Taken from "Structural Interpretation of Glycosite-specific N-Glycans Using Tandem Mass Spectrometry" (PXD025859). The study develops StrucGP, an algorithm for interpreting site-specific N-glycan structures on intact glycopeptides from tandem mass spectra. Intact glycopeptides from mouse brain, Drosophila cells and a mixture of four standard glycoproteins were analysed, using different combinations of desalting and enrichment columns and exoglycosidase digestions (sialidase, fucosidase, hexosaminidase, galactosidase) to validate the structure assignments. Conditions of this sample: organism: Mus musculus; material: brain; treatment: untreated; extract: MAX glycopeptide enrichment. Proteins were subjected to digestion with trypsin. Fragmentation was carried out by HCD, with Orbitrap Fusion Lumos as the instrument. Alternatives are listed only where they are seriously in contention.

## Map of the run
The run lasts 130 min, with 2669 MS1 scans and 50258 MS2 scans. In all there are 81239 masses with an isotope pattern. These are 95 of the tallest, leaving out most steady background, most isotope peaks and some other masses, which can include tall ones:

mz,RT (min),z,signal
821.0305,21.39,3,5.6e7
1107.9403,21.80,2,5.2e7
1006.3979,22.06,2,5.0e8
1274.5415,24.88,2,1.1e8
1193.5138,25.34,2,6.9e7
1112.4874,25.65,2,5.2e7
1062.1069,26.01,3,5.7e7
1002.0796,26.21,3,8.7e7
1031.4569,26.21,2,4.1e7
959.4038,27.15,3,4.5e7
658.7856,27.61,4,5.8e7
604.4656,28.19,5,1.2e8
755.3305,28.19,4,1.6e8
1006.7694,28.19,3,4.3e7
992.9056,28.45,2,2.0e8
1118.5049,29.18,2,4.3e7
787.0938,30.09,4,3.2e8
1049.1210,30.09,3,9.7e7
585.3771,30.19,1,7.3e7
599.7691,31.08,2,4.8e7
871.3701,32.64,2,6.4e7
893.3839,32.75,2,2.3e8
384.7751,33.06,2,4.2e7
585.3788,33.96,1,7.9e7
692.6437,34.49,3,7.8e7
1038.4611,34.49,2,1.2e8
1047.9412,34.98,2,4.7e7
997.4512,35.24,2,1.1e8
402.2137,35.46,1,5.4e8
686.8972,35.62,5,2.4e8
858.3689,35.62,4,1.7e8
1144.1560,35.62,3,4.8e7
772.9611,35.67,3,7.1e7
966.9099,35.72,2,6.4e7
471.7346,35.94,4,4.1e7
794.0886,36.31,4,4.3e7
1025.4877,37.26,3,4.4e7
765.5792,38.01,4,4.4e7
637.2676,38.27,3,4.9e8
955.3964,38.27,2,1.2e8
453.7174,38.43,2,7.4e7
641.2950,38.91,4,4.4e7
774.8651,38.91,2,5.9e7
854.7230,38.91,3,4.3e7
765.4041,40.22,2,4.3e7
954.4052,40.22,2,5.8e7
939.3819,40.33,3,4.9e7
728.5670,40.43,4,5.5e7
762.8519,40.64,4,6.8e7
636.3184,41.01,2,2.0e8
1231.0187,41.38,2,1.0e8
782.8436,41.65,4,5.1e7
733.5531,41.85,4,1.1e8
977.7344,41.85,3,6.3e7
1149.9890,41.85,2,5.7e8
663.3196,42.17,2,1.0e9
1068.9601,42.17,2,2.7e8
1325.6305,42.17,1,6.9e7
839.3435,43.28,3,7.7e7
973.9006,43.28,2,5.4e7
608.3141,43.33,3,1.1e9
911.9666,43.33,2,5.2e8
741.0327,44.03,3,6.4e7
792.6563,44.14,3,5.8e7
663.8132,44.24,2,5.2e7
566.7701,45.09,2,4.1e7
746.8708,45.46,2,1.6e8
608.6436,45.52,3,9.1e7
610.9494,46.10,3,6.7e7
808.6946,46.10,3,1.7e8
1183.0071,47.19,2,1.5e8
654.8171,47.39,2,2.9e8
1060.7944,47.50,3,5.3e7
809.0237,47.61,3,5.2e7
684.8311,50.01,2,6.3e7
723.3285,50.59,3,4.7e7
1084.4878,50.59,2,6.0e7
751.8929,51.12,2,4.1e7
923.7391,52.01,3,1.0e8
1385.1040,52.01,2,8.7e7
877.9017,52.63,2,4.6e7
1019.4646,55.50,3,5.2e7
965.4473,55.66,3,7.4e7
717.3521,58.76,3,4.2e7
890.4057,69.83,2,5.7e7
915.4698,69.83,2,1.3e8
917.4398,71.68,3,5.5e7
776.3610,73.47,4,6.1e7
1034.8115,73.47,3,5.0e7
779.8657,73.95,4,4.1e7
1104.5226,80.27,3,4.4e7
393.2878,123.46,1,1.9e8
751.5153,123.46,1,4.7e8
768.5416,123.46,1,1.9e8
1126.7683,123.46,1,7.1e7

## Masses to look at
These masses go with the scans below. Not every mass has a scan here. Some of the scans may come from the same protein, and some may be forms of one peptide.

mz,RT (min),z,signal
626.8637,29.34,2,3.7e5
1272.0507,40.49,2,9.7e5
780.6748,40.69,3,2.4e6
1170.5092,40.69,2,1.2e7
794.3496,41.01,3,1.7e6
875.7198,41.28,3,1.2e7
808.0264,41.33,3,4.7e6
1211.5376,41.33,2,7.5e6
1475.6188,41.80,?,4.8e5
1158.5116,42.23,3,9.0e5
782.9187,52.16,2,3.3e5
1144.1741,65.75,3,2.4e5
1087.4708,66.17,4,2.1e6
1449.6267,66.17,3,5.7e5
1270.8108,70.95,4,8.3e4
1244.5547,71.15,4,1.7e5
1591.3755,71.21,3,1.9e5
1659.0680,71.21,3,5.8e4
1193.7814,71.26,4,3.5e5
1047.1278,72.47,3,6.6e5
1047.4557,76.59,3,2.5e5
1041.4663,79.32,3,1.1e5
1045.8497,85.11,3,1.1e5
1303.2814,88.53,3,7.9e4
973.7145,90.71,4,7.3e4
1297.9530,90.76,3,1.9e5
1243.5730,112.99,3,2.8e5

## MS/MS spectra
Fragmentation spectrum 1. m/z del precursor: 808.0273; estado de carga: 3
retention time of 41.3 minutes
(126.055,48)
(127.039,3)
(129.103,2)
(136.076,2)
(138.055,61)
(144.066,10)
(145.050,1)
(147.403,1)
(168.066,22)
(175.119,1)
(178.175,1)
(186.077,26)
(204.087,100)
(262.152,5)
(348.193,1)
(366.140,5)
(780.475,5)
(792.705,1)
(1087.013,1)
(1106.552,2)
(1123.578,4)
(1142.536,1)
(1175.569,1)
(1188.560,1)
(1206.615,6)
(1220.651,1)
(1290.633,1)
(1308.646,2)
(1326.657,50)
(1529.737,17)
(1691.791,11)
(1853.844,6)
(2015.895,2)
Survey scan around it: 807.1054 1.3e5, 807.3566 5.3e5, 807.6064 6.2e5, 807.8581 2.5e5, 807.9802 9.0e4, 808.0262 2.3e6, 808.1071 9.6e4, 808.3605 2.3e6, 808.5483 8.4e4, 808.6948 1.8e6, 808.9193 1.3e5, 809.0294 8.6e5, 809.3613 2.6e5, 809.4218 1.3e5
Ranking: {"LAYATINDSR with an N-glycan of about 1298 Da, composition not settled": "very likely"}
From: A-type potassium channel modulatory protein DPP6 (Dpp6, Q9Z218)
Identified fragments:
(126.055,48) ?
(127.039,3) ?
(129.103,2) ?
(136.076,2) imm. Y
(138.055,61) HexNAc fragment oxonium
(144.066,10) HexNAc fragment oxonium
(145.050,1) ?
(147.403,1) ?
(168.066,22) HexNAc-2H2O oxonium
(175.119,1) y1
(178.175,1) ?
(186.077,26) HexNAc-H2O oxonium
(204.087,100) HexNAc oxonium
(262.152,5) y2
(348.193,1) b3
(366.140,5) HexHexNAc oxonium
(780.475,5) ?
(792.705,1) ?
(1087.013,1) ?
(1106.552,2) ?
(1123.578,4) Y0
(1142.536,1) ?
(1175.569,1) ?
(1188.560,1) ?
(1206.615,6) ?
(1220.651,1) ?
(1290.633,1) ?
(1308.646,2) ?
(1326.657,50) Y1
(1529.737,17) Y2
(1691.791,11) Y3
(1853.844,6) Y4
(2015.895,2) Y5

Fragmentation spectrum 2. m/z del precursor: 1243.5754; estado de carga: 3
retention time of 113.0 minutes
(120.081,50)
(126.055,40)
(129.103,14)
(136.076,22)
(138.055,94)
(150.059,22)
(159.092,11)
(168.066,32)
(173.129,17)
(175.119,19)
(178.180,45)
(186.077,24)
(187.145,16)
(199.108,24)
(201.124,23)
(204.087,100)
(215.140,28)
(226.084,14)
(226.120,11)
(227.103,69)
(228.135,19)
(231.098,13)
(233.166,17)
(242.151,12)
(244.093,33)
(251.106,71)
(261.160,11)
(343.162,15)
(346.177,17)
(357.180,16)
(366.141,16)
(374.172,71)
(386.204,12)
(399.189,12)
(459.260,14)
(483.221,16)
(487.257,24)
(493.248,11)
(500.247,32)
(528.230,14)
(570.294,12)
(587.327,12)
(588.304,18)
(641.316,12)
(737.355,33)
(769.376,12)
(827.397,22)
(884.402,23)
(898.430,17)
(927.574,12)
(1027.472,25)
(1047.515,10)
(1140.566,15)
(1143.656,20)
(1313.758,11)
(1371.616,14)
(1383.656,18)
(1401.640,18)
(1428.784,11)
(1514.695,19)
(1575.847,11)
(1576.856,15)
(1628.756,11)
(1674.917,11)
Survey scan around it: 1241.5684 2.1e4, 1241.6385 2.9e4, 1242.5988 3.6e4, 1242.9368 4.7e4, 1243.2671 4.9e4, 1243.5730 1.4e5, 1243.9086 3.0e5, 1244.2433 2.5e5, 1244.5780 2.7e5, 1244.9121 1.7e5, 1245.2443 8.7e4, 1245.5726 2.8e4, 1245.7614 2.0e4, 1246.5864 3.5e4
Ranking: {"SLGQNPTEAELQDM(ox)VGEVDADGSGTIDFPEFLSLM": "very likely"}
From: Calmodulin, striated muscle (CCM1, P02597, Gallus gallus)
Identified fragments:
(120.081,50) imm. F
(126.055,40) ?
(129.103,14) ?
(136.076,22) ?
(138.055,94) ?
(150.059,22) y1
(159.092,11) ?
(168.066,32) ?
(173.129,17) a2
(175.119,19) ?
(178.180,45) ?
(186.077,24) ?
(187.145,16) ?
(199.108,24) ?
(201.124,23) b2
(204.087,100) ?
(215.140,28) ?
(226.084,14) ?
(226.120,11) ?
(227.103,69) ?
(228.135,19) ?
(231.098,13) ?
(233.166,17) ?
(242.151,12) ?
(244.093,33) ?
(251.106,71) ?
(261.160,11) ?
(343.162,15) ?
(346.177,17) ?
(357.180,16) ?
(366.141,16) ?
(374.172,71) ?
(386.204,12) b4
(399.189,12) ?
(459.260,14) ?
(483.221,16) b5-NH3
(487.257,24) ?
(493.248,11) ?
(500.247,32) b5
(528.230,14) ?
(570.294,12) ?
(587.327,12) ?
(588.304,18) ?
(641.316,12) ?
(737.355,33) ?
(769.376,12) ?
(827.397,22) b8
(884.402,23) ?
(898.430,17) b9
(927.574,12) ?
(1027.472,25) b10
(1047.515,10) ?
(1140.566,15) b11
(1143.656,20) ?
(1313.758,11) ?
(1371.616,14) ?
(1383.656,18) b13
(1401.640,18) ?
(1428.784,11) ?
(1514.695,19) ?
(1575.847,11) ?
(1576.856,15) ?
(1628.756,11) y15
(1674.917,11) ?

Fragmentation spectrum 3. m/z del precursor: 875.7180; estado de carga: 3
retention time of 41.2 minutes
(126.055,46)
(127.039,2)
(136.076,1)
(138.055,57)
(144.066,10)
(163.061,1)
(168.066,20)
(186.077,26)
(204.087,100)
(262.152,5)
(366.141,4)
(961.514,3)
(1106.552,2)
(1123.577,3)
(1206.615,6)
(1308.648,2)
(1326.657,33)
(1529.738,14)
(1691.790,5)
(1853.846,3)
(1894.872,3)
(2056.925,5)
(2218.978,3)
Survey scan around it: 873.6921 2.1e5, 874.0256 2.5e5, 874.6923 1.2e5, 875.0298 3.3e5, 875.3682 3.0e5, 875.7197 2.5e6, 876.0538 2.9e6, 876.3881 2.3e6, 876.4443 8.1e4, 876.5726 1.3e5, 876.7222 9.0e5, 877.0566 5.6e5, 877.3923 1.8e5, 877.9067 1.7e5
Ranking: no confident match

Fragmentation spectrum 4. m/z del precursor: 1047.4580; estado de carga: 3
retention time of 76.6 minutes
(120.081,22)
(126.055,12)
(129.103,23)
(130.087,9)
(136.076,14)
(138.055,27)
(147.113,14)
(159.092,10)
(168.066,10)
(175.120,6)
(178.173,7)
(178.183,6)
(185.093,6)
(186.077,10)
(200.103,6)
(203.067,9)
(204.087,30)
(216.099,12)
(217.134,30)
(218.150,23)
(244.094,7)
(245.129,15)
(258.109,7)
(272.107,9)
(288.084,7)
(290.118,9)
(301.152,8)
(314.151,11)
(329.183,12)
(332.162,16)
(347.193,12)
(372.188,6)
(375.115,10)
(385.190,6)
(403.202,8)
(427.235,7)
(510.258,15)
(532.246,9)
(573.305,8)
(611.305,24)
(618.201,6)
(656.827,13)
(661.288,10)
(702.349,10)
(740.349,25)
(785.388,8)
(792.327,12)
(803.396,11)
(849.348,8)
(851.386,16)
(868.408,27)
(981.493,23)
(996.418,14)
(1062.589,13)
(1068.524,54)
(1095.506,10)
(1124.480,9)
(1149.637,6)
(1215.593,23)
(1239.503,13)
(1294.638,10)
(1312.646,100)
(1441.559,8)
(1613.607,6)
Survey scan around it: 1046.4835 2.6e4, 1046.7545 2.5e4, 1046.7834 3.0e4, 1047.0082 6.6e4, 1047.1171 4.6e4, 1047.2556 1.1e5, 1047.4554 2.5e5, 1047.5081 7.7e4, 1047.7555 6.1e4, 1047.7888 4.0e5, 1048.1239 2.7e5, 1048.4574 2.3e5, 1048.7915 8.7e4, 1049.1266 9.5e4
Ranking: no confident match

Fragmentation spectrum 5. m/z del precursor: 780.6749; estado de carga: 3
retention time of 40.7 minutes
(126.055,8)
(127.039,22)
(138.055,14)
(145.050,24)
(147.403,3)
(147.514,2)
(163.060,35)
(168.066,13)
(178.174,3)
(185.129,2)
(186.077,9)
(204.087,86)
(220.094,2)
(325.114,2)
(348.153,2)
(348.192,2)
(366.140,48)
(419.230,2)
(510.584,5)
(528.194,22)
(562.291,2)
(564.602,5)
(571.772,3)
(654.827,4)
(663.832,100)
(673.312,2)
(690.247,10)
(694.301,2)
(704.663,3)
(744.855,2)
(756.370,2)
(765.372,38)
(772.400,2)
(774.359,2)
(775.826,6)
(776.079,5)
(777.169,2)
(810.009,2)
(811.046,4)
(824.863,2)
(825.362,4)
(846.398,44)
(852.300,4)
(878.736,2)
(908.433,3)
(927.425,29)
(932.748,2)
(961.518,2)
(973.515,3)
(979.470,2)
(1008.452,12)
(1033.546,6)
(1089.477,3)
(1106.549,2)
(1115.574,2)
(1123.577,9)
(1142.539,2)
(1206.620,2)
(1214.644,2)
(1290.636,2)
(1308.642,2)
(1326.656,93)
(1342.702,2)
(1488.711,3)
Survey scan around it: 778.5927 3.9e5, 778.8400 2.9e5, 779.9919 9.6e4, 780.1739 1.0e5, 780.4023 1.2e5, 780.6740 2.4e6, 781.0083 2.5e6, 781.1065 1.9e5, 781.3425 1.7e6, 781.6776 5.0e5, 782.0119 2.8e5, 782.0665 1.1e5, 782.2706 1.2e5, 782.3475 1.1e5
Ranking: {"LAYATIN(HexNAc2Hex5)DSR": "very likely"}
From: A-type potassium channel modulatory protein DPP6 (Dpp6, Q9Z218)
Identified fragments:
(126.055,8) ?
(127.039,22) ?
(138.055,14) HexNAc fragment oxonium
(145.050,24) ?
(147.403,3) ?
(147.514,2) ?
(163.060,35) ?
(168.066,13) HexNAc-2H2O oxonium
(178.174,3) ?
(185.129,2) b2
(186.077,9) HexNAc-H2O oxonium
(204.087,86) HexNAc oxonium
(220.094,2) ?
(325.114,2) ?
(348.153,2) ?
(348.192,2) b3
(366.140,48) HexHexNAc oxonium
(419.230,2) b4
(510.584,5) Y2+++
(528.194,22) Hex2HexNAc oxonium
(562.291,2) Y0++
(564.602,5) Y3+++
(571.772,3) ?
(654.827,4) ?
(663.832,100) Y1++
(673.312,2) ?
(690.247,10) ?
(694.301,2) ?
(704.663,3) ?
(744.855,2) ?
(756.370,2) ?
(765.372,38) Y2++
(772.400,2) ?
(774.359,2) ?
(775.826,6) ?
(776.079,5) ?
(777.169,2) ?
(810.009,2) ?
(811.046,4) ?
(824.863,2) ?
(825.362,4) ?
(846.398,44) Y3++
(852.300,4) ?
(878.736,2) ?
(908.433,3) ?
(927.425,29) Y4++
(932.748,2) ?
(961.518,2) ?
(973.515,3) ?
(979.470,2) ?
(1008.452,12) Y5++
(1033.546,6) ?
(1089.477,3) ?
(1106.549,2) ?
(1115.574,2) ?
(1123.577,9) Y0
(1142.539,2) ?
(1206.620,2) ?
(1214.644,2) ?
(1290.636,2) ?
(1308.642,2) ?
(1326.656,93) Y1
(1342.702,2) ?
(1488.711,3) ?

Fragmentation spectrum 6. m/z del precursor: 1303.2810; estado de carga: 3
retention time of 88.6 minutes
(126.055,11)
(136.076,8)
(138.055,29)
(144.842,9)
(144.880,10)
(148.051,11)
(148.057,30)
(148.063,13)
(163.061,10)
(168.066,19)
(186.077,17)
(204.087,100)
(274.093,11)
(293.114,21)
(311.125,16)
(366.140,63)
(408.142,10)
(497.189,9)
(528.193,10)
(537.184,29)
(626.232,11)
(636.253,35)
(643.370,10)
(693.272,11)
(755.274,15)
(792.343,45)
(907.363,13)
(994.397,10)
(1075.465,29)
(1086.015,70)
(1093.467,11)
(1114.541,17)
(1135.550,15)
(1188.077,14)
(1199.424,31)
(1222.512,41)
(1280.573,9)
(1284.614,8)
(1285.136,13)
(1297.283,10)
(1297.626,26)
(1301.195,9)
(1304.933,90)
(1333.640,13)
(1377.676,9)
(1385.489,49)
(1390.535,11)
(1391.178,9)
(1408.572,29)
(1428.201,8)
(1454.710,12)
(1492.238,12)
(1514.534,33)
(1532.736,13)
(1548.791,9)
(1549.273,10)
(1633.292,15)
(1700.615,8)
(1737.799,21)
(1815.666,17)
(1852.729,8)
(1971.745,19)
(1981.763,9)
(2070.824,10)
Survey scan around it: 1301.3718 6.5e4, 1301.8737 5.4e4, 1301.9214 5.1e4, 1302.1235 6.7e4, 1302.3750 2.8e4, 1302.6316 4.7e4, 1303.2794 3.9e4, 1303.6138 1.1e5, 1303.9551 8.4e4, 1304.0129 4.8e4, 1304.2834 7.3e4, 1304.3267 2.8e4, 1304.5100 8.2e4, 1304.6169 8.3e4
Ranking: {"TMM(ox)AC(cam)GGSIQTSVNALVPDVLGHC(cam)QVFEETQIGGER": "long shot", "TM(ox)MAC(cam)GGSIQTSVNALVPDVLGHC(cam)QVFEETQIGGER": "long shot"}
Same sequence; the site is what is uncertain.
From: T-complex protein 1 subunit eta (Cct7, P80313), if the peptide is right
Identified fragments for the leading candidate:
(126.055,11) ?
(136.076,8) ?
(138.055,29) ?
(144.842,9) ?
(144.880,10) ?
(148.051,11) ?
(148.057,30) ?
(148.063,13) ?
(163.061,10) ?
(168.066,19) ?
(186.077,17) ?
(204.087,100) ?
(274.093,11) ?
(293.114,21) ?
(311.125,16) ?
(366.140,63) ?
(408.142,10) ?
(497.189,9) ?
(528.193,10) ?
(537.184,29) ?
(626.232,11) ?
(636.253,35) ?
(643.370,10) ?
(693.272,11) ?
(755.274,15) ?
(792.343,45) ?
(907.363,13) b9-H2O
(994.397,10) ?
(1075.465,29) ?
(1086.015,70) y19++
(1093.467,11) ?
(1114.541,17) ?
(1135.550,15) y20++
(1188.077,14) ?
(1199.424,31) ?
(1222.512,41) ?
(1280.573,9) ?
(1284.614,8) y23++
(1285.136,13) ?
(1297.283,10) p-H2O+++
(1297.626,26) p-H2O+++ M+1
(1301.195,9) ?
(1304.933,90) ?
(1333.640,13) ?
(1377.676,9) y25++
(1385.489,49) ?
(1390.535,11) ?
(1391.178,9) ?
(1408.572,29) ?
(1428.201,8) y26++
(1454.710,12) ?
(1492.238,12) y27++
(1514.534,33) ?
(1532.736,13) ?
(1548.791,9) y28++
(1549.273,10) ?
(1633.292,15) ?
(1700.615,8) ?
(1737.799,21) b17
(1815.666,17) ?
(1852.729,8) ?
(1971.745,19) ?
(1981.763,9) ?
(2070.824,10) ?

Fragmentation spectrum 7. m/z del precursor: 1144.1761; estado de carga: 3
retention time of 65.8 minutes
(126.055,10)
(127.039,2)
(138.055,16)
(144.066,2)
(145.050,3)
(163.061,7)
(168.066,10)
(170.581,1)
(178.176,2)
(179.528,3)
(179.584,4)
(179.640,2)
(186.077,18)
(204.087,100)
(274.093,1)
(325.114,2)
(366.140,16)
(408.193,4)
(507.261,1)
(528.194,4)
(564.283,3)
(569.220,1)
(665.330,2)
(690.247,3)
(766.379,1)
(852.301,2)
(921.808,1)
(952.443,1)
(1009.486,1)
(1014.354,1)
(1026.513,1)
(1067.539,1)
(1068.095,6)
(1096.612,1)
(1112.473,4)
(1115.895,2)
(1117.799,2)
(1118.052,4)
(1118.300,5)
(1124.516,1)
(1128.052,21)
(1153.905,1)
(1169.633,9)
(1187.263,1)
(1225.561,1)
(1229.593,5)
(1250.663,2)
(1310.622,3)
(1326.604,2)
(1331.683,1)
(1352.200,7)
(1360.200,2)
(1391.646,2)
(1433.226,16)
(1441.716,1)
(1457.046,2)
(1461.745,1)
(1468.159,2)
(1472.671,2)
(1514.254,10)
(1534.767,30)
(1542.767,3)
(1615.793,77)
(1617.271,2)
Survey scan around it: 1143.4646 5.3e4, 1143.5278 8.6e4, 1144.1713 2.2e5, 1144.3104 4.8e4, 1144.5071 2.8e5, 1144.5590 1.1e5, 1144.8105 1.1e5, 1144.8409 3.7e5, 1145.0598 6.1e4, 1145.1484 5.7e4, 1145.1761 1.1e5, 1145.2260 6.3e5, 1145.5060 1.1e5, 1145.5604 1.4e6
Ranking: {"AQNVSILTLC(cam)DATTGVC(cam)TK with an N-glycan of about 1379 Da, composition not settled": "very likely"}
From: A-type potassium channel modulatory protein DPP6 (Dpp6, Q9Z218)
Identified fragments:
(126.055,10) ?
(127.039,2) ?
(138.055,16) HexNAc fragment oxonium
(144.066,2) HexNAc fragment oxonium
(145.050,3) ?
(163.061,7) ?
(168.066,10) HexNAc-2H2O oxonium
(170.581,1) ?
(178.176,2) ?
(179.528,3) ?
(179.584,4) ?
(179.640,2) ?
(186.077,18) HexNAc-H2O oxonium
(204.087,100) HexNAc oxonium
(274.093,1) ?
(325.114,2) ?
(366.140,16) HexHexNAc oxonium
(408.193,4) y3
(507.261,1) y4
(528.194,4) Hex2HexNAc oxonium
(564.283,3) y5
(569.220,1) ?
(665.330,2) y6
(690.247,3) ?
(766.379,1) y7
(852.301,2) ?
(921.808,1) ?
(952.443,1) y9
(1009.486,1) ?
(1014.354,1) ?
(1026.513,1) Y0++
(1067.539,1) ?
(1068.095,6) ?
(1096.612,1) ?
(1112.473,4) y10
(1115.895,2) ?
(1117.799,2) ?
(1118.052,4) ?
(1118.300,5) ?
(1124.516,1) ?
(1128.052,21) Y1++
(1153.905,1) ?
(1169.633,9) ?
(1187.263,1) ?
(1225.561,1) y11
(1229.593,5) Y2++
(1250.663,2) ?
(1310.622,3) Y3++
(1326.604,2) y12
(1331.683,1) ?
(1352.200,7) ?
(1360.200,2) ?
(1391.646,2) Y4++
(1433.226,16) ?
(1441.716,1) ?
(1457.046,2) ?
(1461.745,1) ?
(1468.159,2) ?
(1472.671,2) Y5++
(1514.254,10) ?
(1534.767,30) y14-H2O
(1542.767,3) ?
(1615.793,77) ?
(1617.271,2) ?

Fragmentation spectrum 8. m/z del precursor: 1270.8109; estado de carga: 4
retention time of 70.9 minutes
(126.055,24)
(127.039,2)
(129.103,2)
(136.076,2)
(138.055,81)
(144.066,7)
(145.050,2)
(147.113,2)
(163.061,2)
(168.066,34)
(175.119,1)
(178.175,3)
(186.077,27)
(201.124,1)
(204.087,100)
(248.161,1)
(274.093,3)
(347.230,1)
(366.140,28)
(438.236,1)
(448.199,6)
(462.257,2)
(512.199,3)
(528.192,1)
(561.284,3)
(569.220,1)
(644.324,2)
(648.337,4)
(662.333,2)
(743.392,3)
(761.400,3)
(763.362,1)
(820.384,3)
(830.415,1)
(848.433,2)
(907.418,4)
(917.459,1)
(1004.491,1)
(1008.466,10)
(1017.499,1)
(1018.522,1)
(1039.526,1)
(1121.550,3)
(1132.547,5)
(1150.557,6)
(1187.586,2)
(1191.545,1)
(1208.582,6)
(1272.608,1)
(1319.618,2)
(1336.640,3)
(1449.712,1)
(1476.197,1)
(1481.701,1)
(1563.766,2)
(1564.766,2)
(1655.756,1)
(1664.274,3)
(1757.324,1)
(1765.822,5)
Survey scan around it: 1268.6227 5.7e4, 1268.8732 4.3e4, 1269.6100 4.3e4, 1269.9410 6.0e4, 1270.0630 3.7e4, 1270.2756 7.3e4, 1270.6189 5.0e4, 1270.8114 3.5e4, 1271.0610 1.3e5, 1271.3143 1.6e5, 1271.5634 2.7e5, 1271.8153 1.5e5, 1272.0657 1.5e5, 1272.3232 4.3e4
Ranking: {"FYHITVSSSQPNSSNDNIQSITSGDWDVTK plus an N-glycan near 1753 Da; its composition is open": "very likely"}
From: A-type potassium channel modulatory protein DPP6 (Dpp6, Q9Z218)
Identified fragments:
(126.055,24) ?
(127.039,2) ?
(129.103,2) y1-H2O
(136.076,2) imm. Y
(138.055,81) HexNAc fragment oxonium
(144.066,7) HexNAc fragment oxonium
(145.050,2) ?
(147.113,2) y1
(163.061,2) ?
(168.066,34) HexNAc-2H2O oxonium
(175.119,1) ?
(178.175,3) ?
(186.077,27) HexNAc-H2O oxonium
(201.124,1) TV internal
(204.087,100) HexNAc oxonium
(248.161,1) y2
(274.093,3) ?
(347.230,1) y3
(366.140,28) HexHexNAc oxonium
(438.236,1) ?
(448.199,6) b3
(462.257,2) y4
(512.199,3) HexHexNAcFuc oxonium
(528.192,1) Hex2HexNAc oxonium
(561.284,3) b4
(569.220,1) ?
(644.324,2) b5-H2O
(648.337,4) y5
(662.333,2) b5
(743.392,3) b6-H2O
(761.400,3) b6
(763.362,1) y6
(820.384,3) y7
(830.415,1) b7-H2O
(848.433,2) b7
(907.418,4) y8
(917.459,1) b8-H2O
(1004.491,1) b9-H2O
(1008.466,10) y9
(1017.499,1) ?
(1018.522,1) ?
(1039.526,1) ?
(1121.550,3) y10
(1132.547,5) b10-H2O
(1150.557,6) b10
(1187.586,2) ?
(1191.545,1) ?
(1208.582,6) y11
(1272.608,1) ?
(1319.618,2) y12-NH3
(1336.640,3) y12
(1449.712,1) ?
(1476.197,1) ?
(1481.701,1) ?
(1563.766,2) y14
(1564.766,2) y14 M+1
(1655.756,1) ?
(1664.274,3) Y0++
(1757.324,1) ?
(1765.822,5) Y1++

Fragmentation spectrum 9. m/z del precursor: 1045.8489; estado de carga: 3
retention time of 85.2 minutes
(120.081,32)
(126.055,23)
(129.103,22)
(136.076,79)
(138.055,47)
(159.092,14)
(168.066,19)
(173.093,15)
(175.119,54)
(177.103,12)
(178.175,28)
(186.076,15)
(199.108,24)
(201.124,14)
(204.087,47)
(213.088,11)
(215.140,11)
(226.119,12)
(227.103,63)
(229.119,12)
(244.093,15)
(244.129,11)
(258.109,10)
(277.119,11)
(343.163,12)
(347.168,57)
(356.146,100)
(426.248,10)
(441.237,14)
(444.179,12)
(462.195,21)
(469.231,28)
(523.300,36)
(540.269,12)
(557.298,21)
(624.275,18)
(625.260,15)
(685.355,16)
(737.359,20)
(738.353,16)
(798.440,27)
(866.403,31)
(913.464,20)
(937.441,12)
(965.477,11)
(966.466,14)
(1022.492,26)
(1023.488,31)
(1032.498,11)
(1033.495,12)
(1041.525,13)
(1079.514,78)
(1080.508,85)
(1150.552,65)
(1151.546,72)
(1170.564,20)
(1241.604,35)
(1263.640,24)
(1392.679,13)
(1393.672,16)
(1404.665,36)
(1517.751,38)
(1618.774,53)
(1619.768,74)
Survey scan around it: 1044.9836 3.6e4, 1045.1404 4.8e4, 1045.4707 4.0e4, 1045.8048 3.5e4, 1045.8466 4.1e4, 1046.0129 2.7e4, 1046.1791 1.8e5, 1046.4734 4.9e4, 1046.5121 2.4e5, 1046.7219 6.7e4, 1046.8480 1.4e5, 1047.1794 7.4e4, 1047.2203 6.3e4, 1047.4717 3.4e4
Ranking: {"KDVDVQIDQEAYLPEEIAGGVEIYNGDR": "near certain"}
From: V-type proton ATPase subunit E 1 (Atp6v1e1, P50518)
Identified fragments:
(120.081,32) ?
(126.055,23) ?
(129.103,22) ?
(136.076,79) imm. Y
(138.055,47) ?
(159.092,14) ?
(168.066,19) ?
(173.093,15) ?
(175.119,54) y1
(177.103,12) ?
(178.175,28) ?
(186.076,15) ?
(199.108,24) ?
(201.124,14) ID-CO internal
(204.087,47) ?
(213.088,11) ?
(215.140,11) ?
(226.119,12) b2-H2O
(227.103,63) b2-NH3
(229.119,12) ID internal
(244.093,15) DQ internal
(244.129,11) b2
(258.109,10) QE internal
(277.119,11) ?
(343.163,12) DVQ internal
(347.168,57) y3
(356.146,100) PEE internal
(426.248,10) ?
(441.237,14) ?
(444.179,12) ?
(462.195,21) ?
(469.231,28) LPEE internal
(523.300,36) ?
(540.269,12) PEEIA internal
(557.298,21) b5
(624.275,18) y5
(625.260,15) ?
(685.355,16) b6
(737.359,20) y6
(738.353,16) ?
(798.440,27) b7
(866.403,31) y7
(913.464,20) b8
(937.441,12) ?
(965.477,11) y8
(966.466,14) ?
(1022.492,26) y9
(1023.488,31) y9 M+1
(1032.498,11) ?
(1033.495,12) ?
(1041.525,13) b9
(1079.514,78) y10
(1080.508,85) ?
(1150.552,65) y11
(1151.546,72) y11 M+1
(1170.564,20) b10
(1241.604,35) b11
(1263.640,24) y12
(1392.679,13) y13
(1393.672,16) y13 M+1
(1404.665,36) b12
(1517.751,38) b13
(1618.774,53) y15
(1619.768,74) y15 M+1

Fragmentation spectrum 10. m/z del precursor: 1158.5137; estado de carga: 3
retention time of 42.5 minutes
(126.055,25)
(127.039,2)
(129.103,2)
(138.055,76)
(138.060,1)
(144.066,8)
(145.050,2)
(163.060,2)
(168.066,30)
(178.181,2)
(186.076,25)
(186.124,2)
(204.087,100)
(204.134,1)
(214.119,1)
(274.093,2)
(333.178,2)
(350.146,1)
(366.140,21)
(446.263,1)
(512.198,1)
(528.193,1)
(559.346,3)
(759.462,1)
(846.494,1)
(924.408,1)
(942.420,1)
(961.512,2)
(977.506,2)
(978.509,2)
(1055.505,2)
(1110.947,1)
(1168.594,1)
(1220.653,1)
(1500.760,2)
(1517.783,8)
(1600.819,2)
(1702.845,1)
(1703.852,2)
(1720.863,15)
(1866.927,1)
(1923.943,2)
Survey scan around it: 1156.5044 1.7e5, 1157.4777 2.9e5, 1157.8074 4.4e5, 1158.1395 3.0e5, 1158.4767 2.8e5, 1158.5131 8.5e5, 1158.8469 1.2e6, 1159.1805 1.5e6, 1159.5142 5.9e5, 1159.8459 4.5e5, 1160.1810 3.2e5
Ranking: {"NVETNNSTVLIEGK plus an N-glycan near 1956 Da; its composition is open": "very likely"}
From: A-type potassium channel modulatory protein DPP6 (Dpp6, Q9Z218)
Identified fragments:
(126.055,25) ?
(127.039,2) ?
(129.103,2) y1-H2O
(138.055,76) HexNAc fragment oxonium
(138.060,1) ?
(144.066,8) HexNAc fragment oxonium
(145.050,2) ?
(163.060,2) ?
(168.066,30) HexNAc-2H2O oxonium
(178.181,2) ?
(186.076,25) HexNAc-H2O oxonium
(186.124,2) a2
(204.087,100) HexNAc oxonium
(204.134,1) y2
(214.119,1) b2
(274.093,2) ?
(333.178,2) y3
(350.146,1) ?
(366.140,21) HexHexNAc oxonium
(446.263,1) y4
(512.198,1) HexHexNAcFuc oxonium
(528.193,1) Hex2HexNAc oxonium
(559.346,3) y5
(759.462,1) y7
(846.494,1) y8
(924.408,1) ?
(942.420,1) b9-NH3
(961.512,2) ?
(977.506,2) ?
(978.509,2) ?
(1055.505,2) b10-NH3
(1110.947,1) ?
(1168.594,1) b11-NH3
(1220.653,1) ?
(1500.760,2) ?
(1517.783,8) Y0
(1600.819,2) ?
(1702.845,1) ?
(1703.852,2) ?
(1720.863,15) Y1
(1866.927,1) Y1+Fuc
(1923.943,2) Y2

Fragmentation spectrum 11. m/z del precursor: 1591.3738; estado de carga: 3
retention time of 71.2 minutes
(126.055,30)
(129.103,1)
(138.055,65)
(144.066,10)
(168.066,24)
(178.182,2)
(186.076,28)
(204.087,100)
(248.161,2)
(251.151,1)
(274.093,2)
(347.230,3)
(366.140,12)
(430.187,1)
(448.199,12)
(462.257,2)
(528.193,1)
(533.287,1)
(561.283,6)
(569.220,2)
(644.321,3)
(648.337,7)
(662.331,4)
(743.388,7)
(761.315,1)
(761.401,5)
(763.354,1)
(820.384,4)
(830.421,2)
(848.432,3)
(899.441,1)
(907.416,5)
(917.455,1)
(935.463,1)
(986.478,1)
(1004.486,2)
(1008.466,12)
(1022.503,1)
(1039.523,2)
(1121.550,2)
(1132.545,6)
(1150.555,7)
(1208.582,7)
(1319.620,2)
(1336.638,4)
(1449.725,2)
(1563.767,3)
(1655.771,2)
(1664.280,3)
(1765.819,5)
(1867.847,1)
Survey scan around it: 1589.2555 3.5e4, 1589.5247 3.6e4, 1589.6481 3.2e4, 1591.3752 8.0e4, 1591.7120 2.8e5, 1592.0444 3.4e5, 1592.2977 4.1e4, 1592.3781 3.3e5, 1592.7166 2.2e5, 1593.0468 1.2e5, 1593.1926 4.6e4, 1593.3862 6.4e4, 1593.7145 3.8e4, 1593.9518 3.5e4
Ranking: {"FYHITVSSSQPNSSNDNIQSITSGDWDVTK with an N-glycan of about 1445 Da, composition not settled": "very likely"}
From: A-type potassium channel modulatory protein DPP6 (Dpp6, Q9Z218)
Identified fragments:
(126.055,30) ?
(129.103,1) y1-H2O
(138.055,65) HexNAc fragment oxonium
(144.066,10) HexNAc fragment oxonium
(168.066,24) HexNAc-2H2O oxonium
(178.182,2) ?
(186.076,28) HexNAc-H2O oxonium
(204.087,100) HexNAc oxonium
(248.161,2) y2
(251.151,1) HI internal
(274.093,2) ?
(347.230,3) y3
(366.140,12) HexHexNAc oxonium
(430.187,1) b3-H2O
(448.199,12) b3
(462.257,2) y4
(528.193,1) Hex2HexNAc oxonium
(533.287,1) a4
(561.283,6) b4
(569.220,2) ?
(644.321,3) b5-H2O
(648.337,7) y5
(662.331,4) b5
(743.388,7) b6-H2O
(761.315,1) ?
(761.401,5) b6
(763.354,1) ?
(820.384,4) y7
(830.421,2) b7-H2O
(848.432,3) b7
(899.441,1) ?
(907.416,5) y8
(917.455,1) b8-H2O
(935.463,1) b8
(986.478,1) ?
(1004.486,2) b9-H2O
(1008.466,12) y9
(1022.503,1) b9
(1039.523,2) ?
(1121.550,2) y10
(1132.545,6) b10-H2O
(1150.555,7) b10
(1208.582,7) y11
(1319.620,2) y12-NH3
(1336.638,4) y12
(1449.725,2) y13
(1563.767,3) y14
(1655.771,2) ?
(1664.280,3) Y0++
(1765.819,5) Y1++
(1867.847,1) ?

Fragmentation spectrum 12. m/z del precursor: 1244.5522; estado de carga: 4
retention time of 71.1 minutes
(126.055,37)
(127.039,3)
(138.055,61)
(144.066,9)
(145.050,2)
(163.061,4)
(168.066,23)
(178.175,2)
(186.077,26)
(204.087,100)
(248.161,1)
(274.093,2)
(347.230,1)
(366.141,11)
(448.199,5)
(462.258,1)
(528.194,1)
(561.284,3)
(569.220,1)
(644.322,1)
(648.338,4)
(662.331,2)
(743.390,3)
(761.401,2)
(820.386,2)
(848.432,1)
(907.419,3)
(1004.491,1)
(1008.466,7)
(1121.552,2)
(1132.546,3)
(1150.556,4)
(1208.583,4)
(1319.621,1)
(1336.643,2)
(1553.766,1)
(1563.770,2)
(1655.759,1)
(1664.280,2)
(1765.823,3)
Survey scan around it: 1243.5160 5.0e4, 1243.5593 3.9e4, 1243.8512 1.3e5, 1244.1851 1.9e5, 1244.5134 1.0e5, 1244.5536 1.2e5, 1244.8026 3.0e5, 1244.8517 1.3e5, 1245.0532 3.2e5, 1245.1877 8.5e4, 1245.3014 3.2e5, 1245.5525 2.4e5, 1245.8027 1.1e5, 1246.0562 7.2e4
Ranking: {"FYHITVSSSQPNSSNDNIQSITSGDWDVTK carrying about 1648 Da of N-glycan of unsettled composition": "very likely"}
From: A-type potassium channel modulatory protein DPP6 (Dpp6, Q9Z218)
Identified fragments:
(126.055,37) ?
(127.039,3) ?
(138.055,61) HexNAc fragment oxonium
(144.066,9) HexNAc fragment oxonium
(145.050,2) ?
(163.061,4) ?
(168.066,23) HexNAc-2H2O oxonium
(178.175,2) ?
(186.077,26) HexNAc-H2O oxonium
(204.087,100) HexNAc oxonium
(248.161,1) y2
(274.093,2) ?
(347.230,1) y3
(366.141,11) HexHexNAc oxonium
(448.199,5) b3
(462.258,1) y4
(528.194,1) Hex2HexNAc oxonium
(561.284,3) b4
(569.220,1) ?
(644.322,1) b5-H2O
(648.338,4) y5
(662.331,2) b5
(743.390,3) b6-H2O
(761.401,2) b6
(820.386,2) y7
(848.432,1) b7
(907.419,3) y8
(1004.491,1) b9-H2O
(1008.466,7) y9
(1121.552,2) y10
(1132.546,3) b10-H2O
(1150.556,4) b10
(1208.583,4) y11
(1319.621,1) y12-NH3
(1336.643,2) y12
(1553.766,1) ?
(1563.770,2) y14
(1655.759,1) ?
(1664.280,2) Y0++
(1765.823,3) Y1++

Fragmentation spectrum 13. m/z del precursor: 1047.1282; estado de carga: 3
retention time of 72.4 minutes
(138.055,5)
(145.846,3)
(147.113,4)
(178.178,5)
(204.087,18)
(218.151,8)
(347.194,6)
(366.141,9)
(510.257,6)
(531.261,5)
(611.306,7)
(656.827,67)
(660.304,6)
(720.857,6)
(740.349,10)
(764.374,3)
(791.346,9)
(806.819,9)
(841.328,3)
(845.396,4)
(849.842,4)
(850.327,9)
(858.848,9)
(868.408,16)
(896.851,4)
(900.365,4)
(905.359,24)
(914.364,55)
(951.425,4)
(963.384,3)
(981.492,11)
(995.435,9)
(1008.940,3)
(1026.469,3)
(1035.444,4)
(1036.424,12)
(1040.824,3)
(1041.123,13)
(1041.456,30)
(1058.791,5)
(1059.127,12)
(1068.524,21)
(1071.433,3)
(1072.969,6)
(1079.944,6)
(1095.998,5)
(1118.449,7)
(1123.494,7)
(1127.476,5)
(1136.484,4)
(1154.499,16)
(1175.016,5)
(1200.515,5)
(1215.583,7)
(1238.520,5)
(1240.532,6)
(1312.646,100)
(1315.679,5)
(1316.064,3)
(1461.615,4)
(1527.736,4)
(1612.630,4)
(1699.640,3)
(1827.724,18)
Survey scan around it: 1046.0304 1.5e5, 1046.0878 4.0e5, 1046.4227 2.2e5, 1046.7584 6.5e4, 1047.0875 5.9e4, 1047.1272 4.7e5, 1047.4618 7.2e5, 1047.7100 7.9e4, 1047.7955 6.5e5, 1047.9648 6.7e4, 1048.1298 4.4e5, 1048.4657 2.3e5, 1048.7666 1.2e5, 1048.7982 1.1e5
Ranking: {"C(cam)KLEEMGFQDSDGDSQPFSLQETYEAK": "near certain"}
From: Septin-8 (Septin8, Q8CHH9)
Identified fragments:
(138.055,5) ?
(145.846,3) ?
(147.113,4) y1
(178.178,5) ?
(204.087,18) ?
(218.151,8) y2
(347.194,6) y3
(366.141,9) ?
(510.257,6) y4
(531.261,5) b4
(611.306,7) y5
(656.827,67) y11++
(660.304,6) b5
(720.857,6) y12++
(740.349,10) y6
(764.374,3) y13++
(791.346,9) b6
(806.819,9) b14++
(841.328,3) b15-H2O++
(845.396,4) ?
(849.842,4) ?
(850.327,9) b15++
(858.848,9) ?
(868.408,16) y7
(896.851,4) ?
(900.365,4) ?
(905.359,24) b16-H2O++
(914.364,55) b16++
(951.425,4) y17++
(963.384,3) ?
(981.492,11) y8
(995.435,9) b8
(1008.940,3) y18++
(1026.469,3) ?
(1035.444,4) ?
(1036.424,12) b18++
(1040.824,3) ?
(1041.123,13) p-H2O+++
(1041.456,30) p-NH3+++
(1058.791,5) ?
(1059.127,12) ?
(1068.524,21) y9
(1071.433,3) b19-NH3++
(1072.969,6) y19++
(1079.944,6) b19++
(1095.998,5) ?
(1118.449,7) ?
(1123.494,7) b9
(1127.476,5) b20-H2O++
(1136.484,4) b20++
(1154.499,16) ?
(1175.016,5) y21++
(1200.515,5) b21++
(1215.583,7) y10
(1238.520,5) b10
(1240.532,6) y22++
(1312.646,100) y11
(1315.679,5) ?
(1316.064,3) ?
(1461.615,4) b25++
(1527.736,4) y13
(1612.630,4) b14
(1699.640,3) ?
(1827.724,18) b16

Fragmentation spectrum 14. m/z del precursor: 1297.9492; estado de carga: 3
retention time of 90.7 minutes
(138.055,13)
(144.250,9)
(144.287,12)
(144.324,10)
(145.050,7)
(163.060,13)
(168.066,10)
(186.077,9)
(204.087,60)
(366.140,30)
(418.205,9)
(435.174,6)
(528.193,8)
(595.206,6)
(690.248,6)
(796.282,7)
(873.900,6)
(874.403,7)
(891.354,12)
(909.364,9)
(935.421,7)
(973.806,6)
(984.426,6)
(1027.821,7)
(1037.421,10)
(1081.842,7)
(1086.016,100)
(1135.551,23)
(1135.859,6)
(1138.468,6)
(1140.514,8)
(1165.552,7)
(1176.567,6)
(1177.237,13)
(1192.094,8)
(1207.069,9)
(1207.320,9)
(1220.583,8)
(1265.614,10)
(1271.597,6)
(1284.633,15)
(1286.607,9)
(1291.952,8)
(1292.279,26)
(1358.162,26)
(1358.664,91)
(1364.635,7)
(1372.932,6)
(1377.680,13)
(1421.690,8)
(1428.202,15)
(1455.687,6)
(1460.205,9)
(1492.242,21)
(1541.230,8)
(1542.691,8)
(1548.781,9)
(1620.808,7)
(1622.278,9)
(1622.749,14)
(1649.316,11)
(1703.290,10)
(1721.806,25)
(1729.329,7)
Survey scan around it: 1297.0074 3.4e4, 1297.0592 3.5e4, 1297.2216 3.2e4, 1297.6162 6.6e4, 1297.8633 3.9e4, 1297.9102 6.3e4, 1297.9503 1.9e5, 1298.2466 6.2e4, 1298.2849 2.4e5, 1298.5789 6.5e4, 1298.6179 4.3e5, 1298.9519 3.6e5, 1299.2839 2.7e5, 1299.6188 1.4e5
Ranking: {"TMMAC(cam)GGSIQTSVNALVPDVLGHC(cam)QVFEETQIGGER": "very likely"}
From: T-complex protein 1 subunit eta (Cct7, P80313)
Identified fragments:
(138.055,13) ?
(144.250,9) ?
(144.287,12) ?
(144.324,10) ?
(145.050,7) ?
(163.060,13) ?
(168.066,10) ?
(186.077,9) ?
(204.087,60) ?
(366.140,30) ?
(418.205,9) y4
(435.174,6) b4
(528.193,8) ?
(595.206,6) b5
(690.248,6) ?
(796.282,7) b8
(873.900,6) y15++
(874.403,7) y15++ M+1
(891.354,12) b9-H2O
(909.364,9) b9
(935.421,7) ?
(973.806,6) ?
(984.426,6) ?
(1027.821,7) ?
(1037.421,10) b10
(1081.842,7) ?
(1086.016,100) y19++
(1135.551,23) y20++
(1135.859,6) ?
(1138.468,6) b11
(1140.514,8) ?
(1165.552,7) y10
(1176.567,6) ?
(1177.237,13) ?
(1192.094,8) y21++
(1207.069,9) ?
(1207.320,9) ?
(1220.583,8) y34+++
(1265.614,10) ?
(1271.597,6) ?
(1284.633,15) y23++
(1286.607,9) ?
(1291.952,8) p-H2O+++
(1292.279,26) p-NH3+++
(1358.162,26) ?
(1358.664,91) ?
(1364.635,7) ?
(1372.932,6) ?
(1377.680,13) y25++
(1421.690,8) ?
(1428.202,15) y26++
(1455.687,6) ?
(1460.205,9) ?
(1492.242,21) y27++
(1541.230,8) ?
(1542.691,8) ?
(1548.781,9) y28++
(1620.808,7) y30++
(1622.278,9) ?
(1622.749,14) b16
(1649.316,11) y31++
(1703.290,10) ?
(1721.806,25) b17
(1729.329,7) y32++

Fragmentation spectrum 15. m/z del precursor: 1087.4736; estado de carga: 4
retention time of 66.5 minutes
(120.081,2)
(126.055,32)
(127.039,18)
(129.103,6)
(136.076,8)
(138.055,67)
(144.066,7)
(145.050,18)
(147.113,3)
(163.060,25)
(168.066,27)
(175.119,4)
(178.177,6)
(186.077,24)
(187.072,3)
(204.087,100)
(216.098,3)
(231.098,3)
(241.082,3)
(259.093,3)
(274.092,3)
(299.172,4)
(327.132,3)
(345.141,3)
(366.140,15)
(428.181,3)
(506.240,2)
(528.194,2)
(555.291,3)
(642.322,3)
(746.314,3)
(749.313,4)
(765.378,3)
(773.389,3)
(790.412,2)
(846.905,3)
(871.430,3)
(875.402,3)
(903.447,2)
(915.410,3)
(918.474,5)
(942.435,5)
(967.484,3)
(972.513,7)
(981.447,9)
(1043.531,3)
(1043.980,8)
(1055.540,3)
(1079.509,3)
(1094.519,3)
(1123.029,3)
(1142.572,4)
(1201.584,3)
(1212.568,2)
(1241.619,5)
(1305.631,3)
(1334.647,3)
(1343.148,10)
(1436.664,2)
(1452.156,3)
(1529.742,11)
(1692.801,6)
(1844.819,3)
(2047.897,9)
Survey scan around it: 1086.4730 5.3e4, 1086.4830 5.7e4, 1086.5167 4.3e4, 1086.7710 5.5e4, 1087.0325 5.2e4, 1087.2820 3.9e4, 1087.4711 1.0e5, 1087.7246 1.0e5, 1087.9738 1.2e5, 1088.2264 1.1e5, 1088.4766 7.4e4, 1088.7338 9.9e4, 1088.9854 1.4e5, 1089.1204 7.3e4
Ranking: {"ANYSLQIYPDESHYFHSVALK, glycosylated (about 1865 Da of glycan, composition uncertain)": "very likely"}
From: A-type potassium channel modulatory protein DPP6 (Dpp6, Q9Z218)
Identified fragments:
(120.081,2) imm. F
(126.055,32) ?
(127.039,18) ?
(129.103,6) y1-H2O
(136.076,8) imm. Y
(138.055,67) HexNAc fragment oxonium
(144.066,7) HexNAc fragment oxonium
(145.050,18) ?
(147.113,3) y1
(163.060,25) ?
(168.066,27) HexNAc-2H2O oxonium
(175.119,4) ?
(178.177,6) ?
(186.077,24) HexNAc-H2O oxonium
(187.072,3) ?
(204.087,100) HexNAc oxonium
(216.098,3) ?
(231.098,3) ?
(241.082,3) ?
(259.093,3) ?
(274.092,3) ?
(299.172,4) ?
(327.132,3) ?
(345.141,3) ?
(366.140,15) HexHexNAc oxonium
(428.181,3) ?
(506.240,2) ?
(528.194,2) Hex2HexNAc oxonium
(555.291,3) ?
(642.322,3) ?
(746.314,3) ?
(749.313,4) ?
(765.378,3) y13++
(773.389,3) b7-NH3
(790.412,2) b7
(846.905,3) y14++
(871.430,3) ?
(875.402,3) ?
(903.447,2) y15++
(915.410,3) ?
(918.474,5) ?
(942.435,5) ?
(967.484,3) y16++
(972.513,7) ?
(981.447,9) ?
(1043.531,3) ?
(1043.980,8) ?
(1055.540,3) ?
(1079.509,3) ?
(1094.519,3) ?
(1123.029,3) ?
(1142.572,4) ?
(1201.584,3) ?
(1212.568,2) ?
(1241.619,5) Y0++
(1305.631,3) ?
(1334.647,3) ?
(1343.148,10) Y1++
(1436.664,2) ?
(1452.156,3) ?
(1529.742,11) y13
(1692.801,6) y14
(1844.819,3) ?
(2047.897,9) ?

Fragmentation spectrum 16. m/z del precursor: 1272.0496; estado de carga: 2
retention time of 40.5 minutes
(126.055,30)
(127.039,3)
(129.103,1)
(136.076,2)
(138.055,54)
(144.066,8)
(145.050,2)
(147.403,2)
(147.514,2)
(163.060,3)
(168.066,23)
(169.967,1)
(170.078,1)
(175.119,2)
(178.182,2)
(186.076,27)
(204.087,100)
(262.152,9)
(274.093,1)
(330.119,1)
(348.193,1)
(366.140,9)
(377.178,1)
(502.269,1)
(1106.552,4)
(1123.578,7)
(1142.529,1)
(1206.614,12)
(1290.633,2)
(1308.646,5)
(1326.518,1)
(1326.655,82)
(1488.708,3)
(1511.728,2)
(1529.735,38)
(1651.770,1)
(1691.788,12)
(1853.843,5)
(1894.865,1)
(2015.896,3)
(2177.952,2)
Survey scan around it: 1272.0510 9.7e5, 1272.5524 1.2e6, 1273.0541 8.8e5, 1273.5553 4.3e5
Ranking: {"LAYATIN(HexNAc3Hex5)DSR": "very likely"}
From: A-type potassium channel modulatory protein DPP6 (Dpp6, Q9Z218)
Identified fragments:
(126.055,30) ?
(127.039,3) ?
(129.103,1) ?
(136.076,2) imm. Y
(138.055,54) HexNAc fragment oxonium
(144.066,8) HexNAc fragment oxonium
(145.050,2) ?
(147.403,2) ?
(147.514,2) ?
(163.060,3) ?
(168.066,23) HexNAc-2H2O oxonium
(169.967,1) ?
(170.078,1) ?
(175.119,2) y1
(178.182,2) ?
(186.076,27) HexNAc-H2O oxonium
(204.087,100) HexNAc oxonium
(262.152,9) y2
(274.093,1) ?
(330.119,1) ?
(348.193,1) b3
(366.140,9) HexHexNAc oxonium
(377.178,1) y3
(502.269,1) b5-H2O
(1106.552,4) ?
(1123.578,7) Y0
(1142.529,1) ?
(1206.614,12) ?
(1290.633,2) ?
(1308.646,5) ?
(1326.518,1) ?
(1326.655,82) Y1
(1488.708,3) ?
(1511.728,2) ?
(1529.735,38) Y2
(1651.770,1) ?
(1691.788,12) Y3
(1853.843,5) Y4
(1894.865,1) ?
(2015.896,3) Y5
(2177.952,2) ?

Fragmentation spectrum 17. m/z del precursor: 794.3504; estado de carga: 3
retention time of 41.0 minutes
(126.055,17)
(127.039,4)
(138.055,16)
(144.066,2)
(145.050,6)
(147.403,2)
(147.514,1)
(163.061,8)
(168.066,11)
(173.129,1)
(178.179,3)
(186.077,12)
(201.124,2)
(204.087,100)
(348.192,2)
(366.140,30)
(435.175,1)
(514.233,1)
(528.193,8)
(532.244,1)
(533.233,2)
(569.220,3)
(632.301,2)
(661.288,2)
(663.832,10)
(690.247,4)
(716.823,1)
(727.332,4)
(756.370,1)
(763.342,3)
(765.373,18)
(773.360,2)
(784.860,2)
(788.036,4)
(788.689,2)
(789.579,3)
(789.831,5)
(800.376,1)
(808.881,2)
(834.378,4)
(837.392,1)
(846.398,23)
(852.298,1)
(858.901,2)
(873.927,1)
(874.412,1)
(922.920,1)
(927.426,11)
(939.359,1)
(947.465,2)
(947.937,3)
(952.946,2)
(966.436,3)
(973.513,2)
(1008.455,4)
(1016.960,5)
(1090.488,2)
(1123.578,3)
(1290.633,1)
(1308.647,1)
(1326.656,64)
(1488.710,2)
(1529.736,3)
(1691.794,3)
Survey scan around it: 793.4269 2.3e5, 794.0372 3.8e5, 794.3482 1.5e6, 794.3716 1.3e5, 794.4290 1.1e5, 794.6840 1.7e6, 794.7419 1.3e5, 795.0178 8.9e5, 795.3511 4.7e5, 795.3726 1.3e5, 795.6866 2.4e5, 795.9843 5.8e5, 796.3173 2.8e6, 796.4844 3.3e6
Ranking: no peptide assigned

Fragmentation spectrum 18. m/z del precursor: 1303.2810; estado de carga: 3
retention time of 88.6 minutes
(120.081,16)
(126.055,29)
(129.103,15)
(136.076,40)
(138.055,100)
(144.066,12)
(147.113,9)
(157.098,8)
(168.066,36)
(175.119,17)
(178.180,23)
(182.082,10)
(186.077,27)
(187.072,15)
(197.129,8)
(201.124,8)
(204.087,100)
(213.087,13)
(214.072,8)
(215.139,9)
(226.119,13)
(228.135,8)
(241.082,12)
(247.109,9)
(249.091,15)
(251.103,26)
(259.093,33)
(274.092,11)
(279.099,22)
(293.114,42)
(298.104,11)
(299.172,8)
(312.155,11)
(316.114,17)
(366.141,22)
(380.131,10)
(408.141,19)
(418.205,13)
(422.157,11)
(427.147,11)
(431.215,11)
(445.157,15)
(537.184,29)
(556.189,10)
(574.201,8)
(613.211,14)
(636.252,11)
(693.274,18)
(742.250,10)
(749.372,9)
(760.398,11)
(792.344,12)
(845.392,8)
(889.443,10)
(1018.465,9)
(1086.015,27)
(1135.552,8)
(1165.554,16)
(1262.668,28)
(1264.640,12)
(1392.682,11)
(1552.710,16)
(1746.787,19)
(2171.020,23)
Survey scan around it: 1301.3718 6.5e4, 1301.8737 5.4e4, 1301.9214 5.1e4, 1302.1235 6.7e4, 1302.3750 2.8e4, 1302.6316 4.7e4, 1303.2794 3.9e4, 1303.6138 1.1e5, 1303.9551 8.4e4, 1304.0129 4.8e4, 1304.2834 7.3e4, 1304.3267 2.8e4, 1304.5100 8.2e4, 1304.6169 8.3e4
Compared with scan 14, this peptide measures about 16.00 Da heavier. Recurring here: scan 14's y4, y10, y19++ and y20++.
Ranking: {"TM(ox)MAC(cam)GGSIQTSVNALVPDVLGHC(cam)QVFEETQIGGER": "very likely", "TMM(ox)AC(cam)GGSIQTSVNALVPDVLGHC(cam)QVFEETQIGGER": "long shot"}
Same sequence; the site is what is uncertain.
From: T-complex protein 1 subunit eta (Cct7, P80313)
Identified fragments for the leading candidate:
(120.081,16) imm. F
(126.055,29) ?
(129.103,15) ?
(136.076,40) ?
(138.055,100) ?
(144.066,12) ?
(147.113,9) ?
(157.098,8) ?
(168.066,36) ?
(175.119,17) y1
(178.180,23) ?
(182.082,10) ?
(186.077,27) ?
(187.072,15) ?
(197.129,8) ?
(201.124,8) ?
(204.087,100) ?
(213.087,13) ?
(214.072,8) ?
(215.139,9) ?
(226.119,13) ?
(228.135,8) IGG internal
(241.082,12) ?
(247.109,9) ?
(249.091,15) b2
(251.103,26) ?
(259.093,33) ?
(274.092,11) ?
(279.099,22) ?
(293.114,42) ?
(298.104,11) ?
(299.172,8) NAL internal
(312.155,11) VPD internal
(316.114,17) ?
(366.141,22) ?
(380.131,10) b3
(408.141,19) ?
(418.205,13) y4
(422.157,11) ?
(427.147,11) ?
(431.215,11) ?
(445.157,15) ?
(537.184,29) ?
(556.189,10) ?
(574.201,8) ?
(613.211,14) ?
(636.252,11) ?
(693.274,18) ?
(742.250,10) ?
(749.372,9) ?
(760.398,11) y7
(792.344,12) ?
(845.392,8) y14++
(889.443,10) y8
(1018.465,9) ?
(1086.015,27) y19++
(1135.552,8) y20++
(1165.554,16) y10
(1262.668,28) ?
(1264.640,12) ?
(1392.682,11) y12
(1552.710,16) y13
(1746.787,19) y15
(2171.020,23) y19

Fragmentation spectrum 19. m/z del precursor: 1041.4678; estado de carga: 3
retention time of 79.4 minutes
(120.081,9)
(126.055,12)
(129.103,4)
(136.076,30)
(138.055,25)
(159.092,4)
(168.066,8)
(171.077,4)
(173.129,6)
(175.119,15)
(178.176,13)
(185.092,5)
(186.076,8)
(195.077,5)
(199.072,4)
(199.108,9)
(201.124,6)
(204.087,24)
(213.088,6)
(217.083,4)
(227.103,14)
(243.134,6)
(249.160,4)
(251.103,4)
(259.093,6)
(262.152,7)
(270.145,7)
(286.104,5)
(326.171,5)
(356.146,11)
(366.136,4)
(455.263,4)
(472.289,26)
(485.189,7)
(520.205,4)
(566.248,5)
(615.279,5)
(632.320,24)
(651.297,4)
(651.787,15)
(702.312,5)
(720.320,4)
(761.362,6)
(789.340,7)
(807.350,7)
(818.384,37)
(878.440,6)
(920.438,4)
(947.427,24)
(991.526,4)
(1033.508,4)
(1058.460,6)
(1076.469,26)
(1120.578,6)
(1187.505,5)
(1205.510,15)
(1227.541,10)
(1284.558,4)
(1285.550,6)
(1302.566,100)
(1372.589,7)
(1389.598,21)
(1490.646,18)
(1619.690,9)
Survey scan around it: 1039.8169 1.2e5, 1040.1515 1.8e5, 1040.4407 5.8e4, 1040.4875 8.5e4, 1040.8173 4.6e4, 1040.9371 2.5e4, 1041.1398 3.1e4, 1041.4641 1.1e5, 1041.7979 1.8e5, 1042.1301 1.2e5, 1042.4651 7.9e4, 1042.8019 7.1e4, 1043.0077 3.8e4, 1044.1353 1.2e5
Ranking: {"ISSESFSSLSSDYLETSPEEEGEC(cam)PLSR": "near certain"}
From: Guanylate cyclase soluble subunit alpha-2 (Gucy1a2, F8VQK3)
Identified fragments:
(120.081,9) imm. F
(126.055,12) ?
(129.103,4) ?
(136.076,30) imm. Y
(138.055,25) ?
(159.092,4) ?
(168.066,8) ?
(171.077,4) ?
(173.129,6) a2
(175.119,15) y1
(178.176,13) ?
(185.092,5) SP internal
(186.076,8) ?
(195.077,5) ?
(199.072,4) SE-H2O internal
(199.108,9) PE-CO internal
(201.124,6) b2
(204.087,24) ?
(213.088,6) ?
(217.083,4) SE internal
(227.103,14) PE internal
(243.134,6) LE internal
(249.160,4) ?
(251.103,4) ?
(259.093,6) EE internal
(262.152,7) y2
(270.145,7) b3-H2O
(286.104,5) ?
(326.171,5) ?
(356.146,11) PEE internal
(366.136,4) ?
(455.263,4) y4-NH3
(472.289,26) y4
(485.189,7) PEEE internal
(520.205,4) ?
(566.248,5) ?
(615.279,5) ?
(632.320,24) y5
(651.297,4) b6
(651.787,15) y11++
(702.312,5) ?
(720.320,4) b7-H2O
(761.362,6) y6
(789.340,7) ?
(807.350,7) b8-H2O
(818.384,37) y7
(878.440,6) ?
(920.438,4) b9-H2O
(947.427,24) y8
(991.526,4) ?
(1033.508,4) ?
(1058.460,6) y9-H2O
(1076.469,26) y9
(1120.578,6) ?
(1187.505,5) y10-H2O
(1205.510,15) y10
(1227.541,10) b12
(1284.558,4) y11-H2O
(1285.550,6) y11-NH3
(1302.566,100) y11
(1372.589,7) b13-H2O
(1389.598,21) y12
(1490.646,18) y13
(1619.690,9) y14

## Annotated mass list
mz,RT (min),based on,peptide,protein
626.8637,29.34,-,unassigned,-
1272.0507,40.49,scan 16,LAYATIN(HexNAc3Hex5)DSR,Dpp6
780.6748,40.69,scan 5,LAYATIN(HexNAc2Hex5)DSR,Dpp6
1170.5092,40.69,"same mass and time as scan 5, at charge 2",LAYATIN(HexNAc2Hex5)DSR,Dpp6
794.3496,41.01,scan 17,unassigned,-
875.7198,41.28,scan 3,unassigned,-
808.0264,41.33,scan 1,LAYATINDSR plus an N-glycan near 1298 Da; its composition is open,Dpp6
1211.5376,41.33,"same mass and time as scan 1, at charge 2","LAYATINDSR with an N-glycan of about 1298 Da, composition not settled",Dpp6
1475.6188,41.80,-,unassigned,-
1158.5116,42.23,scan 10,NVETNNSTVLIEGK carrying about 1956 Da of N-glycan of unsettled composition,Dpp6
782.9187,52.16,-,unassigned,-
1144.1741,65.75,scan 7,AQNVSILTLC(cam)DATTGVC(cam)TK plus an N-glycan near 1379 Da; its composition is open,Dpp6
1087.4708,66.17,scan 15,ANYSLQIYPDESHYFHSVALK carrying about 1865 Da of N-glycan of unsettled composition,Dpp6
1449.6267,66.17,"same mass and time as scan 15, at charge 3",ANYSLQIYPDESHYFHSVALK plus an N-glycan near 1865 Da; its composition is open,Dpp6
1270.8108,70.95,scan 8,FYHITVSSSQPNSSNDNIQSITSGDWDVTK carrying about 1753 Da of N-glycan of unsettled composition,Dpp6
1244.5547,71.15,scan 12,FYHITVSSSQPNSSNDNIQSITSGDWDVTK carrying about 1648 Da of N-glycan of unsettled composition,Dpp6
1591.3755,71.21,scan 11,"FYHITVSSSQPNSSNDNIQSITSGDWDVTK, glycosylated (about 1445 Da of glycan, composition uncertain)",Dpp6
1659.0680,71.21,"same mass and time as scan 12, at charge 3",FYHITVSSSQPNSSNDNIQSITSGDWDVTK plus an N-glycan near 1648 Da; its composition is open,Dpp6
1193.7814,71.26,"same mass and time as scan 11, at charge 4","FYHITVSSSQPNSSNDNIQSITSGDWDVTK with an N-glycan of about 1445 Da, composition not settled",Dpp6
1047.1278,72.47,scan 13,C(cam)KLEEMGFQDSDGDSQPFSLQETYEAK,Septin8
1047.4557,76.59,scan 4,unassigned,-
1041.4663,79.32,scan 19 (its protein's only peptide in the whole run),ISSESFSSLSSDYLETSPEEEGEC(cam)PLSR,Gucy1a2 (rests on one peptide)
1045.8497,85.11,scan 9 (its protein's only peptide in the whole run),KDVDVQIDQEAYLPEEIAGGVEIYNGDR,Atp6v1e1 (rests on one peptide)
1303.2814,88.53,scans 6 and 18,TM(ox)MAC(cam)GGSIQTSVNALVPDVLGHC(cam)QVFEETQIGGER (site uncertain),Cct7
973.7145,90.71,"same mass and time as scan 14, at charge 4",TMMAC(cam)GGSIQTSVNALVPDVLGHC(cam)QVFEETQIGGER,Cct7
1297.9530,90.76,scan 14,TMMAC(cam)GGSIQTSVNALVPDVLGHC(cam)QVFEETQIGGER,Cct7
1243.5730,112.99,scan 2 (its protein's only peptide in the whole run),SLGQNPTEAELQDM(ox)VGEVDADGSGTIDFPEFLSLM,CCM1 (rests on one peptide)

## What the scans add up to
- Scans 1, 5, 7, 8, 10, 11, 12, 15 and 16: 5 peptides of A-type potassium channel modulatory protein DPP6 (Dpp6, Q9Z218). These scans cover residues 108-121, 252-261, 341-359, 399-428 and 751-771 of its 804 residues.